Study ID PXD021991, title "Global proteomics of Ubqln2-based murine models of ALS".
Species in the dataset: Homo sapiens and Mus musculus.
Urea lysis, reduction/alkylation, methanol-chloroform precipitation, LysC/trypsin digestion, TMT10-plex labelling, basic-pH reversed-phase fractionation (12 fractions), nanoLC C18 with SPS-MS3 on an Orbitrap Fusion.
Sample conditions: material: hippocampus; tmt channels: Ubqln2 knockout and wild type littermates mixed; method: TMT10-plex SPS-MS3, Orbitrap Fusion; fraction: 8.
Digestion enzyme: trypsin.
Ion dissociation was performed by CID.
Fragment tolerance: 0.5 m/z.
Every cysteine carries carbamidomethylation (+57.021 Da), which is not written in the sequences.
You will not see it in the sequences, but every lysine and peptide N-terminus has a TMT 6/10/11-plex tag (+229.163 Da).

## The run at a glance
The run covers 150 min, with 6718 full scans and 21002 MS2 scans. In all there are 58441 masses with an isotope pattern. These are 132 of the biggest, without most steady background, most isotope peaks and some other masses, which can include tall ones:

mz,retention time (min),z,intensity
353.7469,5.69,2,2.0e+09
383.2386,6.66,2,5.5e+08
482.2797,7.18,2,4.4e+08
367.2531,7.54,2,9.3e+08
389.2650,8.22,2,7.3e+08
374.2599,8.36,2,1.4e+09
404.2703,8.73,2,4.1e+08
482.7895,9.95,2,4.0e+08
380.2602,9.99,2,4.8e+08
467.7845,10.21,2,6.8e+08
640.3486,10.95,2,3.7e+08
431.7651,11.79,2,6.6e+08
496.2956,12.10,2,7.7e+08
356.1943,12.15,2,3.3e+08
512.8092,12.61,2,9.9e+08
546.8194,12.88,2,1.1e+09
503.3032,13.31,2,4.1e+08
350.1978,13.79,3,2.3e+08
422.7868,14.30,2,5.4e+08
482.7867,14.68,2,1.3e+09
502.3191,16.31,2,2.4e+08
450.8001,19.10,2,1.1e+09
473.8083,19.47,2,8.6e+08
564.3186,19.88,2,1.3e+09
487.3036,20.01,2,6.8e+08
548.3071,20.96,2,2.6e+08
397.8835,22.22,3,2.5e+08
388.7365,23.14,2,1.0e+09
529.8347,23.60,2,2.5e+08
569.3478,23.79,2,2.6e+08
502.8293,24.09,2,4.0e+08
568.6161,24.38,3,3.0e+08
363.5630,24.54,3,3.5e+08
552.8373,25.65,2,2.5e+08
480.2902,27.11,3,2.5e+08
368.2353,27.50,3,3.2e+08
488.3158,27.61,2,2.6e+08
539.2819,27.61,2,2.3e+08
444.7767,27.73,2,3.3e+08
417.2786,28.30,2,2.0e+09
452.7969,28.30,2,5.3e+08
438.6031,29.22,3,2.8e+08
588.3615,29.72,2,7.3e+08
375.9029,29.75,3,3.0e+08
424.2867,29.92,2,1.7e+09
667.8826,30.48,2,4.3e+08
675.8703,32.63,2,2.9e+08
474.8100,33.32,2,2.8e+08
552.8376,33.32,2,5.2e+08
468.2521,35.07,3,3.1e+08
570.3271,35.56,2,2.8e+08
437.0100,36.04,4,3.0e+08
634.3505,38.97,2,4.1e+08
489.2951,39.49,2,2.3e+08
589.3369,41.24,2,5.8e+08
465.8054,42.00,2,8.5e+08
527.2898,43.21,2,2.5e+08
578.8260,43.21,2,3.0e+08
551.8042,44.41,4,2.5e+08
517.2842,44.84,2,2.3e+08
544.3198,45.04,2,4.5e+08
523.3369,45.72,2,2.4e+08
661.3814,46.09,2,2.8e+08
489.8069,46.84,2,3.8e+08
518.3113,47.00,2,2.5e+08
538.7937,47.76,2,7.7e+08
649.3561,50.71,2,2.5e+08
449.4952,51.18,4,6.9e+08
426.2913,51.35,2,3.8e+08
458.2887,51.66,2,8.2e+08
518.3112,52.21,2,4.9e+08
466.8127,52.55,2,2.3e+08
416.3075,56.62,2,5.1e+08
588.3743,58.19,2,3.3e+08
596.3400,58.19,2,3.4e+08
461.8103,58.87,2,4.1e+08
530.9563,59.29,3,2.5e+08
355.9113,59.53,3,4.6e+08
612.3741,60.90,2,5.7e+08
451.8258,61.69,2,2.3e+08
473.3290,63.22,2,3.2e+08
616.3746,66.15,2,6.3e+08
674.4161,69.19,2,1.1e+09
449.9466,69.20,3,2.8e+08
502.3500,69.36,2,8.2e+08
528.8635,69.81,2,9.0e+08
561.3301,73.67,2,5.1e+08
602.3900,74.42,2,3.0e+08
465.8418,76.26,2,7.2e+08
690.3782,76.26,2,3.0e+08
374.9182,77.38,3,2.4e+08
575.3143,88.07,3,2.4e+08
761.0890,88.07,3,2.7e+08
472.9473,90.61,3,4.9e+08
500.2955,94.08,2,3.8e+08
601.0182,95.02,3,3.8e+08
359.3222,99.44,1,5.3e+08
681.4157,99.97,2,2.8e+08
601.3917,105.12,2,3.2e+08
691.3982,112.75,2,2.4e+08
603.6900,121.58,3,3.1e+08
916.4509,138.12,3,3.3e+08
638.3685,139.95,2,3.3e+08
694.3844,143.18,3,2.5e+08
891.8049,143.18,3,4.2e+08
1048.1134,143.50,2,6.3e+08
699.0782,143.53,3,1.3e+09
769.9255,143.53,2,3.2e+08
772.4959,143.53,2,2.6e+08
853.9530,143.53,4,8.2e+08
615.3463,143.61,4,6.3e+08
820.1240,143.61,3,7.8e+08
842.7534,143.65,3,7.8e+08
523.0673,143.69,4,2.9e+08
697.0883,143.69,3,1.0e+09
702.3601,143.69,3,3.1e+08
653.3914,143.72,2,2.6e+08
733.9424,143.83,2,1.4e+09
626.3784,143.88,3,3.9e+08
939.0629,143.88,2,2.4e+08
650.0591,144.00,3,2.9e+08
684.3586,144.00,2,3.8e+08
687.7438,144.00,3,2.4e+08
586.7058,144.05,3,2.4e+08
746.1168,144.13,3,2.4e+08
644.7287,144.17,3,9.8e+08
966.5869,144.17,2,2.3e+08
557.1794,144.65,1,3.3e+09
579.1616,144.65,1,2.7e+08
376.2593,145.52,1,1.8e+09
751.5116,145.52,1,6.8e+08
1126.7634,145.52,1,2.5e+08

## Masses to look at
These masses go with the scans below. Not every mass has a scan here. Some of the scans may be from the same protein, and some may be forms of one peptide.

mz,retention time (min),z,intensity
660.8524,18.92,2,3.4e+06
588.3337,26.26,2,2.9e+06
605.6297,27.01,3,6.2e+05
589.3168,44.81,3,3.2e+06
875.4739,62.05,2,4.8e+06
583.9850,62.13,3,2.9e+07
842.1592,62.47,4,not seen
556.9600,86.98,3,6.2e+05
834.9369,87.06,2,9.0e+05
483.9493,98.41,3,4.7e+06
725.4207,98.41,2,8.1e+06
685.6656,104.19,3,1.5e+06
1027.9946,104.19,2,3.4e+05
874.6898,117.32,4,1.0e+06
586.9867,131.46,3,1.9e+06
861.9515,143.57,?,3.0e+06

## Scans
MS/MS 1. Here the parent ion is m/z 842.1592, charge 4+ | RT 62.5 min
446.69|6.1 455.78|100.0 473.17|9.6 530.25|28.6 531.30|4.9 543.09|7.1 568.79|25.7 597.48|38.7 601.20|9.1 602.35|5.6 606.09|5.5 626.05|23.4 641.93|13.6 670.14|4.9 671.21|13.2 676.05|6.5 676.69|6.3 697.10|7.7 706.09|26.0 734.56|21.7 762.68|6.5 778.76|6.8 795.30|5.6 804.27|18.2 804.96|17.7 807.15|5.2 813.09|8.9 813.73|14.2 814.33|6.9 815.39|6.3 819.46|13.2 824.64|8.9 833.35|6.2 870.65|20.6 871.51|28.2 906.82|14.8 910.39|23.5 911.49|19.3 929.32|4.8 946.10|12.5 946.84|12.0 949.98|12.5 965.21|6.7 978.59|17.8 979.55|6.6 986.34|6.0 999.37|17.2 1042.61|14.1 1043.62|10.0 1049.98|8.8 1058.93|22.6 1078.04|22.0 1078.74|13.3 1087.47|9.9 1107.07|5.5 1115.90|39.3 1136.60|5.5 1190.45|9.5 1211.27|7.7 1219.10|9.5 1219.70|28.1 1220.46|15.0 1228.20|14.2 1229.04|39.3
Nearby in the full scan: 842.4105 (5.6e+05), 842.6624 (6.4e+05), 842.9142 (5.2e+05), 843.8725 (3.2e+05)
Peaks accounted for: 455.78 [y7++]; 473.17 [y2+]; 530.25 [y3+]; 531.30 [y3+ M+1]; 543.09 [b4+]; 568.79 [y9++]; 597.48 [y10++]; 601.20 [y4+]; 626.05 [y11++]; 671.21 [b6+]; 734.56 [b18++]; 795.30 [y6-H2O+]; 804.27 [b20-H2O++]; 910.39 [y7+]; 929.32 [b10+]; 949.98 [y18++]; 978.59 [y19++]; 986.34 [b11+]; 1042.61 [y21++]; 1058.93 [b25++]; 1078.04 [y22++ or b26-H2O++]; 1087.47 [b26++]; 1115.90 [b27++]; 1136.60 [y9+]; 1190.45 [y25++]; 1219.10 [y26++]; 1229.04 [b29++]
Proposed sequence: GQGAGAGGGSGPGAAGAGSAGCTATGGPEPPDAGPK [0.99]
Source protein: Metabotropic glutamate receptor 5 (Grm5, Q3UVX5)

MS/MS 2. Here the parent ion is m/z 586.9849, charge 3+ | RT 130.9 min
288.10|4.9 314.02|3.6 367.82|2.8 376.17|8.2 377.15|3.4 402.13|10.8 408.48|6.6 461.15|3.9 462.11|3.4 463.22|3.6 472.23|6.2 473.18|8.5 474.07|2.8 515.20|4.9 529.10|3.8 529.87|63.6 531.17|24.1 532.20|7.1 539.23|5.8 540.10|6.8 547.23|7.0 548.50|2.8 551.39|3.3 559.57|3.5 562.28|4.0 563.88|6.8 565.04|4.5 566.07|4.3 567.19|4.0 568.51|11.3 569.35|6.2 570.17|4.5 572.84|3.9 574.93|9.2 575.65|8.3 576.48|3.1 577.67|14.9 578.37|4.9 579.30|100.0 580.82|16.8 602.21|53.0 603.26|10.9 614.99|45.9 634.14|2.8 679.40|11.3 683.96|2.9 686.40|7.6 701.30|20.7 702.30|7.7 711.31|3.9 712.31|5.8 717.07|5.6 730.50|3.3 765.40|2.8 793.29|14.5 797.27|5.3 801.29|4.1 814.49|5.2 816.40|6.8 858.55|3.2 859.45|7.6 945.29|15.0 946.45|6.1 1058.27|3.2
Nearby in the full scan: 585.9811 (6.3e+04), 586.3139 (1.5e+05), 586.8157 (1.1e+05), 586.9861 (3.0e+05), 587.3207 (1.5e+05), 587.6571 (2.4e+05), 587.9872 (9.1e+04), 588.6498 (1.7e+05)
Peaks accounted for: 288.10 [y2+]; 402.13 [y3+]; 472.23 [y8++]; 473.18 [b7++]; 529.87 [b8++]; 531.17 [y4+]; 532.20 [y4+ M+1]; 579.30 [b9++]; 580.82 [precursor-H2O+++]; 602.21 [y5+]; 603.26 [y5+ M+1]; 614.99 [b10++]; 679.40 [b11++]; 701.30 [y6+]; 702.30 [y6+ M+1]; 793.29 [b13++]; 814.49 [y7+]; 816.40 [b6+]; 945.29 [b7+]; 946.45 [b7+ M+1]
Proposed sequence: VTDDGVELVAENLR [0.99]
Source protein: F-box/LRR-repeat protein 16 (Fbxl16, A2RT62)

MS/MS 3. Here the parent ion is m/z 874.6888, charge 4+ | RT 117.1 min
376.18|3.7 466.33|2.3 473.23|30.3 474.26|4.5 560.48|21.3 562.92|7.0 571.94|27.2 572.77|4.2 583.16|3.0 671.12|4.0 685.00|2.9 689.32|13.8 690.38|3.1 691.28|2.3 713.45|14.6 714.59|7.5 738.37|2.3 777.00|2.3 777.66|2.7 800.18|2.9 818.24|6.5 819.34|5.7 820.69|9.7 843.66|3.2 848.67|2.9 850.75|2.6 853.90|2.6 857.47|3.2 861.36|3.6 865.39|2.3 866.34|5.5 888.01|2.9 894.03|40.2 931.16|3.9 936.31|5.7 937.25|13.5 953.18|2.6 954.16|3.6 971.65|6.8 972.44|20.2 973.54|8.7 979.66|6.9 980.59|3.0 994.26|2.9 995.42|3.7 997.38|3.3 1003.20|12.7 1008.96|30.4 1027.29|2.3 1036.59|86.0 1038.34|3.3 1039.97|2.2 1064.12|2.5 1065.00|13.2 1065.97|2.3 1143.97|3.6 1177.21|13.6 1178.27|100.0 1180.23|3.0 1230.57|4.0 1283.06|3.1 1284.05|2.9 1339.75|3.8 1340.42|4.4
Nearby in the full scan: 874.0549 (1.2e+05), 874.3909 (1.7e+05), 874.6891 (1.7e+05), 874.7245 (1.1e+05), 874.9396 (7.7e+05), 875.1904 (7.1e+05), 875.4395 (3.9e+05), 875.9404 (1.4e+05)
Peaks accounted for: 376.18 [y1+]; 473.23 [y2+]; 474.26 [y2+ M+1]; 571.94 [y8++]; 689.32 [y4+]; 690.38 [y4+ M+1]; 713.45 [y11++]; 820.69 [y21+++]; 936.31 [b7+]; 972.44 [b17++]; 995.42 [y16++]; 1065.00 [b19++]; 1177.21 [b21++]; 1283.06 [b23++]; 1339.75 [b24++]
Proposed sequence: SASMNESTPTGITDHIAQGPEPNLEESPK [0.99]
Source protein: OCIA domain-containing protein 1 (Ociad1, Q9CRD0)

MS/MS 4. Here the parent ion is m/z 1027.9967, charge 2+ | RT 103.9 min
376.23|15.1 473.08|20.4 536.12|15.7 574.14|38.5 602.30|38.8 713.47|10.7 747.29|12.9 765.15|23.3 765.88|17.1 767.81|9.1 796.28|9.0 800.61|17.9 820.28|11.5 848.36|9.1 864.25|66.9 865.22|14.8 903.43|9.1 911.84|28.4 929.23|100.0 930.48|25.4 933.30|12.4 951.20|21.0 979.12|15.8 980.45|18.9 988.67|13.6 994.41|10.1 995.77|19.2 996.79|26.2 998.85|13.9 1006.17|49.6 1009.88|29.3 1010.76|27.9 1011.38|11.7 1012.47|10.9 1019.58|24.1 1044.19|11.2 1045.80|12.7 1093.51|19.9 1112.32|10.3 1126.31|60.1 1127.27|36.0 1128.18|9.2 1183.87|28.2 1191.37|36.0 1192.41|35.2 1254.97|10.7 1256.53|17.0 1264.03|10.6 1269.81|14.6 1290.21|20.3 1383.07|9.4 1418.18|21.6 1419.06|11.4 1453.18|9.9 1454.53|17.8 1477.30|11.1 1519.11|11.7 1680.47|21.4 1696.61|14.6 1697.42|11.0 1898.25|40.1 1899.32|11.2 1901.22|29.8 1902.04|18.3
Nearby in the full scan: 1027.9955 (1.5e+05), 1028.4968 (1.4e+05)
Peaks accounted for: 473.08 [b2+]; 536.12 [y2+]; 574.14 [a3+]; 602.30 [b3+]; 747.29 [b4-H2O+]; 765.15 [b4+]; 864.25 [b5+]; 865.22 [b5+ M+1]; 929.23 [y5+]; 1011.38 [b6+]; 1044.19 [y6+]; 1126.31 [b7+]; 1127.27 [b7+ M+1]; 1191.37 [y7+]; 1696.61 [y11+]; 1697.42 [y11+ M+1]
Proposed sequence: ENEYVFDEYTCK [0.99]
Source protein: Metabotropic glutamate receptor 5 (Grm5, Q3UVX5)

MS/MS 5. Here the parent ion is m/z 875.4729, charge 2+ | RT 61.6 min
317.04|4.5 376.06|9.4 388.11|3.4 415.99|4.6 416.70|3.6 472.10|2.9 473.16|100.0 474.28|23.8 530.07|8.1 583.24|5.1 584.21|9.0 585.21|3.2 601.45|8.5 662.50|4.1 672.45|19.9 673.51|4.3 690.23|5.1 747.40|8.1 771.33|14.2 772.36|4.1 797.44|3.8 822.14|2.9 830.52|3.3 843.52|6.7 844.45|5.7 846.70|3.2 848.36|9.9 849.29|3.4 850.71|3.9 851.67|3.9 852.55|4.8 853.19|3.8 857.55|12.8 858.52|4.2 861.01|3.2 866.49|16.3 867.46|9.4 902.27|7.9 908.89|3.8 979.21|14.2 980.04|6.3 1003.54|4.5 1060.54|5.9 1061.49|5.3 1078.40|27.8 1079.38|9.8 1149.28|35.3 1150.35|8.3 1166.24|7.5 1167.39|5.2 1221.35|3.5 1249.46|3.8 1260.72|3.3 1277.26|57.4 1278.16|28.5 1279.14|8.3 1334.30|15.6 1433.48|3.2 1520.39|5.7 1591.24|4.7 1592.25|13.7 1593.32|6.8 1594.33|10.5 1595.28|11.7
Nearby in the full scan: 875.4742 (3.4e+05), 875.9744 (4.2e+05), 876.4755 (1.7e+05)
Peaks accounted for: 317.04 [b1+]; 376.06 [y1+]; 388.11 [a2+]; 415.99 [b2+]; 473.16 [y2+]; 474.28 [y2+ M+1]; 530.07 [b3+]; 583.24 [y3-H2O+]; 584.21 [y3-NH3+]; 585.21 [y3-NH3+ M+1]; 601.45 [y3+]; 672.45 [y4+]; 673.51 [y4+ M+1]; 690.23 [b4+]; 747.40 [b5+]; 771.33 [y5+]; 772.36 [y5+ M+1]; 848.36 [b6+]; 849.29 [b6+ M+1]; 866.49 [precursor-H2O++]; 902.27 [y6+]; 979.21 [b7+]; 980.04 [b7+ M+1]; 1003.54 [y7+]; 1078.40 [b8+]; 1079.38 [b8+ M+1]; 1149.28 [b9+]; 1150.35 [b9+ M+1]; 1249.46 [a10+]; 1277.26 [b10+]; 1278.16 [b10+ M+1]; 1334.30 [y10+]; 1433.48 [y11+]
Proposed sequence: SVNCGTMVAQPK [0.99]
Source protein: Septin (Septin7, E9Q1G8)

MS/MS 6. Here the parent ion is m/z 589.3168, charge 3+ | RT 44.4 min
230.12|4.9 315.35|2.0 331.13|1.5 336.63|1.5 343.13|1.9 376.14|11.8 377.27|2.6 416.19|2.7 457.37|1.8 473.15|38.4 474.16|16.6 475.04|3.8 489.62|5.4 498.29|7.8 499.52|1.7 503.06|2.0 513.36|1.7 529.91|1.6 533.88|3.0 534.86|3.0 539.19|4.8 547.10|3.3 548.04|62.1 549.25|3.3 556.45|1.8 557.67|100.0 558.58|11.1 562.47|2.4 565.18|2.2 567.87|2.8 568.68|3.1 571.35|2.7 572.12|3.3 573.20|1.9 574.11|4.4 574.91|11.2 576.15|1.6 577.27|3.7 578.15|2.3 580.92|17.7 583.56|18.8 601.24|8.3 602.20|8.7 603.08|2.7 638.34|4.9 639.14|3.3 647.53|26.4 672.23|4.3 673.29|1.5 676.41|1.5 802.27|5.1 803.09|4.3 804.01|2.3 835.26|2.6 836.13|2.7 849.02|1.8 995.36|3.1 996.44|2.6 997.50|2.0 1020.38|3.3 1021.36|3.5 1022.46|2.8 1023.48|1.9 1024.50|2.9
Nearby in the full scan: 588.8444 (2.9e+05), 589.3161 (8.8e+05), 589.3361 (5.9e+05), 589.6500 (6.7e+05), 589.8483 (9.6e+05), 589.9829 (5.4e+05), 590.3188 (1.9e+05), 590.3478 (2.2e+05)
Relative to scan 5, the neutral mass is about 16.00 Da heavier. The peaks in common include scan 5's b2+, y1+, y2+ and y3+. Shifted by that mass: scan 5's b7+ to 995.36.
Peaks accounted for: 376.14 [y1+]; 377.27 [y1+ M+1]; 416.19 [b2+]; 473.15 [y2+]; 474.16 [y2+ M+1]; 498.29 [b7++]; 548.04 [b8++]; 601.24 [y3+]; 647.53 [b10++]; 995.36 [b7+]
Proposed sequence: SVNCGTM[+15.9949]VAQPK [0.99]
Source protein: Septin (Septin7, E9Q1G8)

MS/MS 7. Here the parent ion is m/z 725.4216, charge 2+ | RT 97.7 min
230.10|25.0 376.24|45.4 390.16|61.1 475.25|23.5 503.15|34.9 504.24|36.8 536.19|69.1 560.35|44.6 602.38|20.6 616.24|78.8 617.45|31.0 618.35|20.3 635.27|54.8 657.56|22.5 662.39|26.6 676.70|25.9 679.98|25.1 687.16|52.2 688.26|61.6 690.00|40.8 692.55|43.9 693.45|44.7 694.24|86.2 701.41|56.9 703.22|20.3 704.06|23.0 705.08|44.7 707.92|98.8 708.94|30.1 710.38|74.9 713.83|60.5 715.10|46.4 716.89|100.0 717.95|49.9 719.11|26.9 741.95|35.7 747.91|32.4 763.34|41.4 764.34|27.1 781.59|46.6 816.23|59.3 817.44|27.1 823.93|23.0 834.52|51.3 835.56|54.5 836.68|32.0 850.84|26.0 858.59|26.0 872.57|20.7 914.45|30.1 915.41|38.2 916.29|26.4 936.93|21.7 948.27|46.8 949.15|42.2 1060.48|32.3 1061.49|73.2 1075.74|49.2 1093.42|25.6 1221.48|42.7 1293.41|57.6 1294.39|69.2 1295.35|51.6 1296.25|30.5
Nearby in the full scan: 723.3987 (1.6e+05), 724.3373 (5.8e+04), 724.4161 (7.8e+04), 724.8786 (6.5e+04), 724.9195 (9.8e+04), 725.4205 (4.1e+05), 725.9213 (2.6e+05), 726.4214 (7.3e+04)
Peaks accounted for: 376.24 [y1+]; 390.16 [b1+]; 475.25 [a2+]; 503.15 [b2+]; 536.19 [y2+]; 616.24 [b3+]; 635.27 [y3+]; 763.34 [y4+]; 834.52 [y5+]; 914.45 [b6+]; 1060.48 [y7+]
Proposed sequence: CILAQVCK [0.99]
Source protein: F-box/LRR-repeat protein 16 (Fbxl16, A2RT62)

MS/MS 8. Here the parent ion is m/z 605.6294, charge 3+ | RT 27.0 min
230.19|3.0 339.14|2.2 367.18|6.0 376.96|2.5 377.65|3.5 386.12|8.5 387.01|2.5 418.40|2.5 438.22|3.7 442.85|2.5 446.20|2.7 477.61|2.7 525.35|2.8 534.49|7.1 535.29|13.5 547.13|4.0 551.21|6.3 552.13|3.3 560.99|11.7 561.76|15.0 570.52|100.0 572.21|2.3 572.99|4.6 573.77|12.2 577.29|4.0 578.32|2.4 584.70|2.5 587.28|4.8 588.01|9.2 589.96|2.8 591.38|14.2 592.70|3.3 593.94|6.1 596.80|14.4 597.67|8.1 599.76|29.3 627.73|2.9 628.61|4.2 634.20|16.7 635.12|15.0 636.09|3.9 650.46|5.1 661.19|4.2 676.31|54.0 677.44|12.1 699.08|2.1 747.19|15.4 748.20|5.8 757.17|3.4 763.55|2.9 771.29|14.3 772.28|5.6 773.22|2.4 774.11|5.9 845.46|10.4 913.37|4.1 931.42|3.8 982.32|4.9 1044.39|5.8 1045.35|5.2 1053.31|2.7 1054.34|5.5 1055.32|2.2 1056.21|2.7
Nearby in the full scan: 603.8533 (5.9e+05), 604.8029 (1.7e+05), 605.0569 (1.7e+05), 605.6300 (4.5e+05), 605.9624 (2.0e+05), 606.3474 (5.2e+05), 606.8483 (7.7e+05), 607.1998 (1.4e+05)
Peaks accounted for: 386.12 [y7++]; 446.20 [b2+]; 547.13 [y5+]; 561.76 [y11-NH3++ or y11-H2O++]; 570.52 [y11++]; 591.38 [b9++]; 599.76 [precursor-H2O+++]; 627.73 [y12++]; 634.20 [y6+]; 676.31 [b4+ or y13-H2O++]; 747.19 [b5+]; 748.20 [b5+ M+1]; 771.29 [y7+]; 772.28 [y7+ M+1]; 931.42 [b7+]; 1044.39 [b8+]
Proposed sequence: TDDDAPSLHSETAAR [0.99]
Source protein: Metabotropic glutamate receptor 5 (Grm5, Q3UVX5)

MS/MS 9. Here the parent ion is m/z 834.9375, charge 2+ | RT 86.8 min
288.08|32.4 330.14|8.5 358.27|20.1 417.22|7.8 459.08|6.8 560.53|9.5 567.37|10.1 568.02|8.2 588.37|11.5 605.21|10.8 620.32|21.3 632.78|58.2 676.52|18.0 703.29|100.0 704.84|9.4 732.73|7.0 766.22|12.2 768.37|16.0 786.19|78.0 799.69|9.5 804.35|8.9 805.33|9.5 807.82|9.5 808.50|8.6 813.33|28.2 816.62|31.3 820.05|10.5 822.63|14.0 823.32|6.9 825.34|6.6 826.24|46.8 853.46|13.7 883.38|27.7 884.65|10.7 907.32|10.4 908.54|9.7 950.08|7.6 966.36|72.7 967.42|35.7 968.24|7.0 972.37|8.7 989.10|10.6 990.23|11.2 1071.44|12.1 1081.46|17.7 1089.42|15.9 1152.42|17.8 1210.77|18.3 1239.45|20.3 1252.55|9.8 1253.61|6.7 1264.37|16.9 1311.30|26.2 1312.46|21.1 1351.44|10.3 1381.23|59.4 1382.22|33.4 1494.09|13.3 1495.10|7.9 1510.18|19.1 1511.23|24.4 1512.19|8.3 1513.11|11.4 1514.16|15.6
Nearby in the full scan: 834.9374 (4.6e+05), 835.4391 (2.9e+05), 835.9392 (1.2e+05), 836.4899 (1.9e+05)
Peaks accounted for: 288.08 [y2+]; 330.14 [a1+]; 358.27 [b1+]; 417.22 [y3+]; 459.08 [b2+]; 588.37 [b3+]; 703.29 [b4+]; 766.22 [y6+]; 816.62 [b5+]; 826.24 [precursor-H2O++]; 853.46 [y7+]; 966.36 [y8+]; 967.42 [y8+ M+1]; 972.37 [b7-H2O+]; 990.23 [b7+]; 1071.44 [b8-H2O+]; 1081.46 [y9+]; 1089.42 [b8+]; 1252.55 [b9+]; 1253.61 [b9+ M+1]
Proposed sequence: QTEDISSVYEIR [0.99]
Source protein: Calcium/calmodulin-dependent protein kinase type 1B (Pnck, Q9QYK9)

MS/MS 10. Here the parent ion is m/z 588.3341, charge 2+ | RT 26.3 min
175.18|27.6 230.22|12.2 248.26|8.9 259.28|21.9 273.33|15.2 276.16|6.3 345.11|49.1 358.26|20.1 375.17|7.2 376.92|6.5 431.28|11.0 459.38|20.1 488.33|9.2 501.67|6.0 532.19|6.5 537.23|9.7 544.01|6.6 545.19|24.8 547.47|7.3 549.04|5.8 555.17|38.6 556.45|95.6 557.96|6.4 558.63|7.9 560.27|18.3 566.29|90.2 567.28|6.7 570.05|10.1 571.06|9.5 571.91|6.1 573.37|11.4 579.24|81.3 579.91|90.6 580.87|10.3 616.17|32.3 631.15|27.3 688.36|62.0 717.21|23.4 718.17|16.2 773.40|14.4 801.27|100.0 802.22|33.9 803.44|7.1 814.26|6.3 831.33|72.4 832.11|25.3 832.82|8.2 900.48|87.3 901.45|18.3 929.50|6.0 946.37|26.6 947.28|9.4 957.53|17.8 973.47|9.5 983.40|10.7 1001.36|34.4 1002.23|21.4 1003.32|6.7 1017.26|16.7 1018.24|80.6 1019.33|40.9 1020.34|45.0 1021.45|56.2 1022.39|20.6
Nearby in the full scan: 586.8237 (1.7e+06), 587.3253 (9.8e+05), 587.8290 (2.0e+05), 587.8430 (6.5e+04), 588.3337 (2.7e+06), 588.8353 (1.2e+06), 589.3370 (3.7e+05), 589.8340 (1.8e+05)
Peaks accounted for: 175.18 [y1+]; 273.33 [y5++]; 276.16 [y2+]; 345.11 [b1+]; 375.17 [y3+]; 431.28 [a2+]; 488.33 [y4+]; 532.19 [a3+]; 545.19 [y5+]; 560.27 [b3+]; 579.24 [precursor-H2O++]; 616.17 [y6+]; 631.15 [b4+]; 688.36 [b5+]; 717.21 [y7+]; 801.27 [b6+]; 802.22 [b6+ M+1]; 814.26 [y8-NH3+]; 831.33 [y8+]; 900.48 [b7+]; 901.45 [b7+ M+1]; 983.40 [b8-H2O+]; 1001.36 [b8+]; 1002.23 [b8+ M+1]
Proposed sequence: DNTAGIVTR [0.99]
Source protein: Cadherin-9 (Cdh9, P70407)

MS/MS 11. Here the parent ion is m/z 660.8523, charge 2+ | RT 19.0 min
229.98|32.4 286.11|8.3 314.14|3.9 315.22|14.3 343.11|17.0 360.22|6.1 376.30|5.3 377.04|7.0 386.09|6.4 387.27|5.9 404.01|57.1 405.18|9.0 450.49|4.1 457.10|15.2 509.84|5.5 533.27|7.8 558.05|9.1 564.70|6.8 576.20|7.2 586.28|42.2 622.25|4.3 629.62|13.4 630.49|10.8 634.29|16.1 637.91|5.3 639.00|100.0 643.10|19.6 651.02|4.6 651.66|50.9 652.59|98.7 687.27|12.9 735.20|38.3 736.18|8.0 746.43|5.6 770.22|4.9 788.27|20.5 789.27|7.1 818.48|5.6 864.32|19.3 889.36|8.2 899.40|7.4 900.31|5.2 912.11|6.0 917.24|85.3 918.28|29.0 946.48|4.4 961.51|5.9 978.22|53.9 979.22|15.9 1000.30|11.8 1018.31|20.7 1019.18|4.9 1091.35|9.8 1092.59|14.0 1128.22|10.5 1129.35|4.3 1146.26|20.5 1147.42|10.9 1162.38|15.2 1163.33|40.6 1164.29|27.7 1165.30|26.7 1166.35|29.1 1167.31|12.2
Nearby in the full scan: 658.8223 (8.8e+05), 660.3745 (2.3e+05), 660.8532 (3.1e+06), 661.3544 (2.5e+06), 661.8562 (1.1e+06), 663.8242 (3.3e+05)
Peaks accounted for: 286.11 [y2-NH3+]; 315.22 [a1+]; 343.11 [b1+]; 386.09 [y3-H2O+]; 404.01 [y3+]; 405.18 [y3+ M+1]; 457.10 [b2+]; 533.27 [y4+]; 558.05 [a3+]; 586.28 [b3+]; 634.29 [y5+]; 651.66 [precursor-H2O++]; 652.59 [precursor-NH3++]; 687.27 [b4+]; 735.20 [y6+]; 736.18 [y6+ M+1]; 770.22 [b5-H2O+]; 788.27 [b5+]; 789.27 [b5+ M+1]; 864.32 [y7+]; 889.36 [a6+]; 899.40 [b6-H2O+]; 917.24 [b6+]; 918.28 [b6+ M+1]; 978.22 [y8+]; 979.22 [y8+ M+1]; 1000.30 [b7-H2O+]; 1018.31 [b7+]; 1019.18 [b7+ M+1]; 1146.26 [b8+]; 1147.42 [b8+ M+1]
Proposed sequence: LNETTETQR [0.99]
Source protein: Somatostatin receptor type 2 (Sstr2, P30875)

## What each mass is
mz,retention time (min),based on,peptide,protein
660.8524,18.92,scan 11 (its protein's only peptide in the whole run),LNETTETQR,Sstr2 (rests on one peptide)
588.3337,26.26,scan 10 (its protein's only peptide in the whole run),DNTAGIVTR,Cdh9 (rests on one peptide)
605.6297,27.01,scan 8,TDDDAPSLHSETAAR,Grm5
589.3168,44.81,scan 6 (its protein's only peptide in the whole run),SVNCGTM[+15.9949]VAQPK,Septin7 (rests on one peptide)
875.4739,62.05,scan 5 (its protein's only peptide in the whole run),SVNCGTMVAQPK,Septin7 (rests on one peptide)
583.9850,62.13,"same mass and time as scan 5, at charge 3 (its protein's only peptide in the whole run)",SVNCGTMVAQPK,Septin7 (rests on one peptide)
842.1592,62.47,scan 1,GQGAGAGGGSGPGAAGAGSAGCTATGGPEPPDAGPK,Grm5
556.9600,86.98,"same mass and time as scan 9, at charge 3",QTEDISSVYEIR,Pnck
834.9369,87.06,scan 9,QTEDISSVYEIR,Pnck
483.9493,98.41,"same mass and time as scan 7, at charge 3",CILAQVCK,Fbxl16
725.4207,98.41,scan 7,CILAQVCK,Fbxl16
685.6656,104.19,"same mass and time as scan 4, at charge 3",ENEYVFDEYTCK,Grm5
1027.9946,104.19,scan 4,ENEYVFDEYTCK,Grm5
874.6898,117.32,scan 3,SASMNESTPTGITDHIAQGPEPNLEESPK,Ociad1
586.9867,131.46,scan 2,VTDDGVELVAENLR,Fbxl16
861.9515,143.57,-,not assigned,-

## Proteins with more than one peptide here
- Scans 1, 4 and 8: 3 peptides of Metabotropic glutamate receptor 5 (Grm5, Q3UVX5). These scans cover residues 538-549, 959-994 and 1031-1045 of its 1203 residues.
- Scans 2 and 7: 2 peptides of F-box/LRR-repeat protein 16 (Fbxl16, A2RT62). These scans cover residues 115-122 and 333-346 of its 479 residues.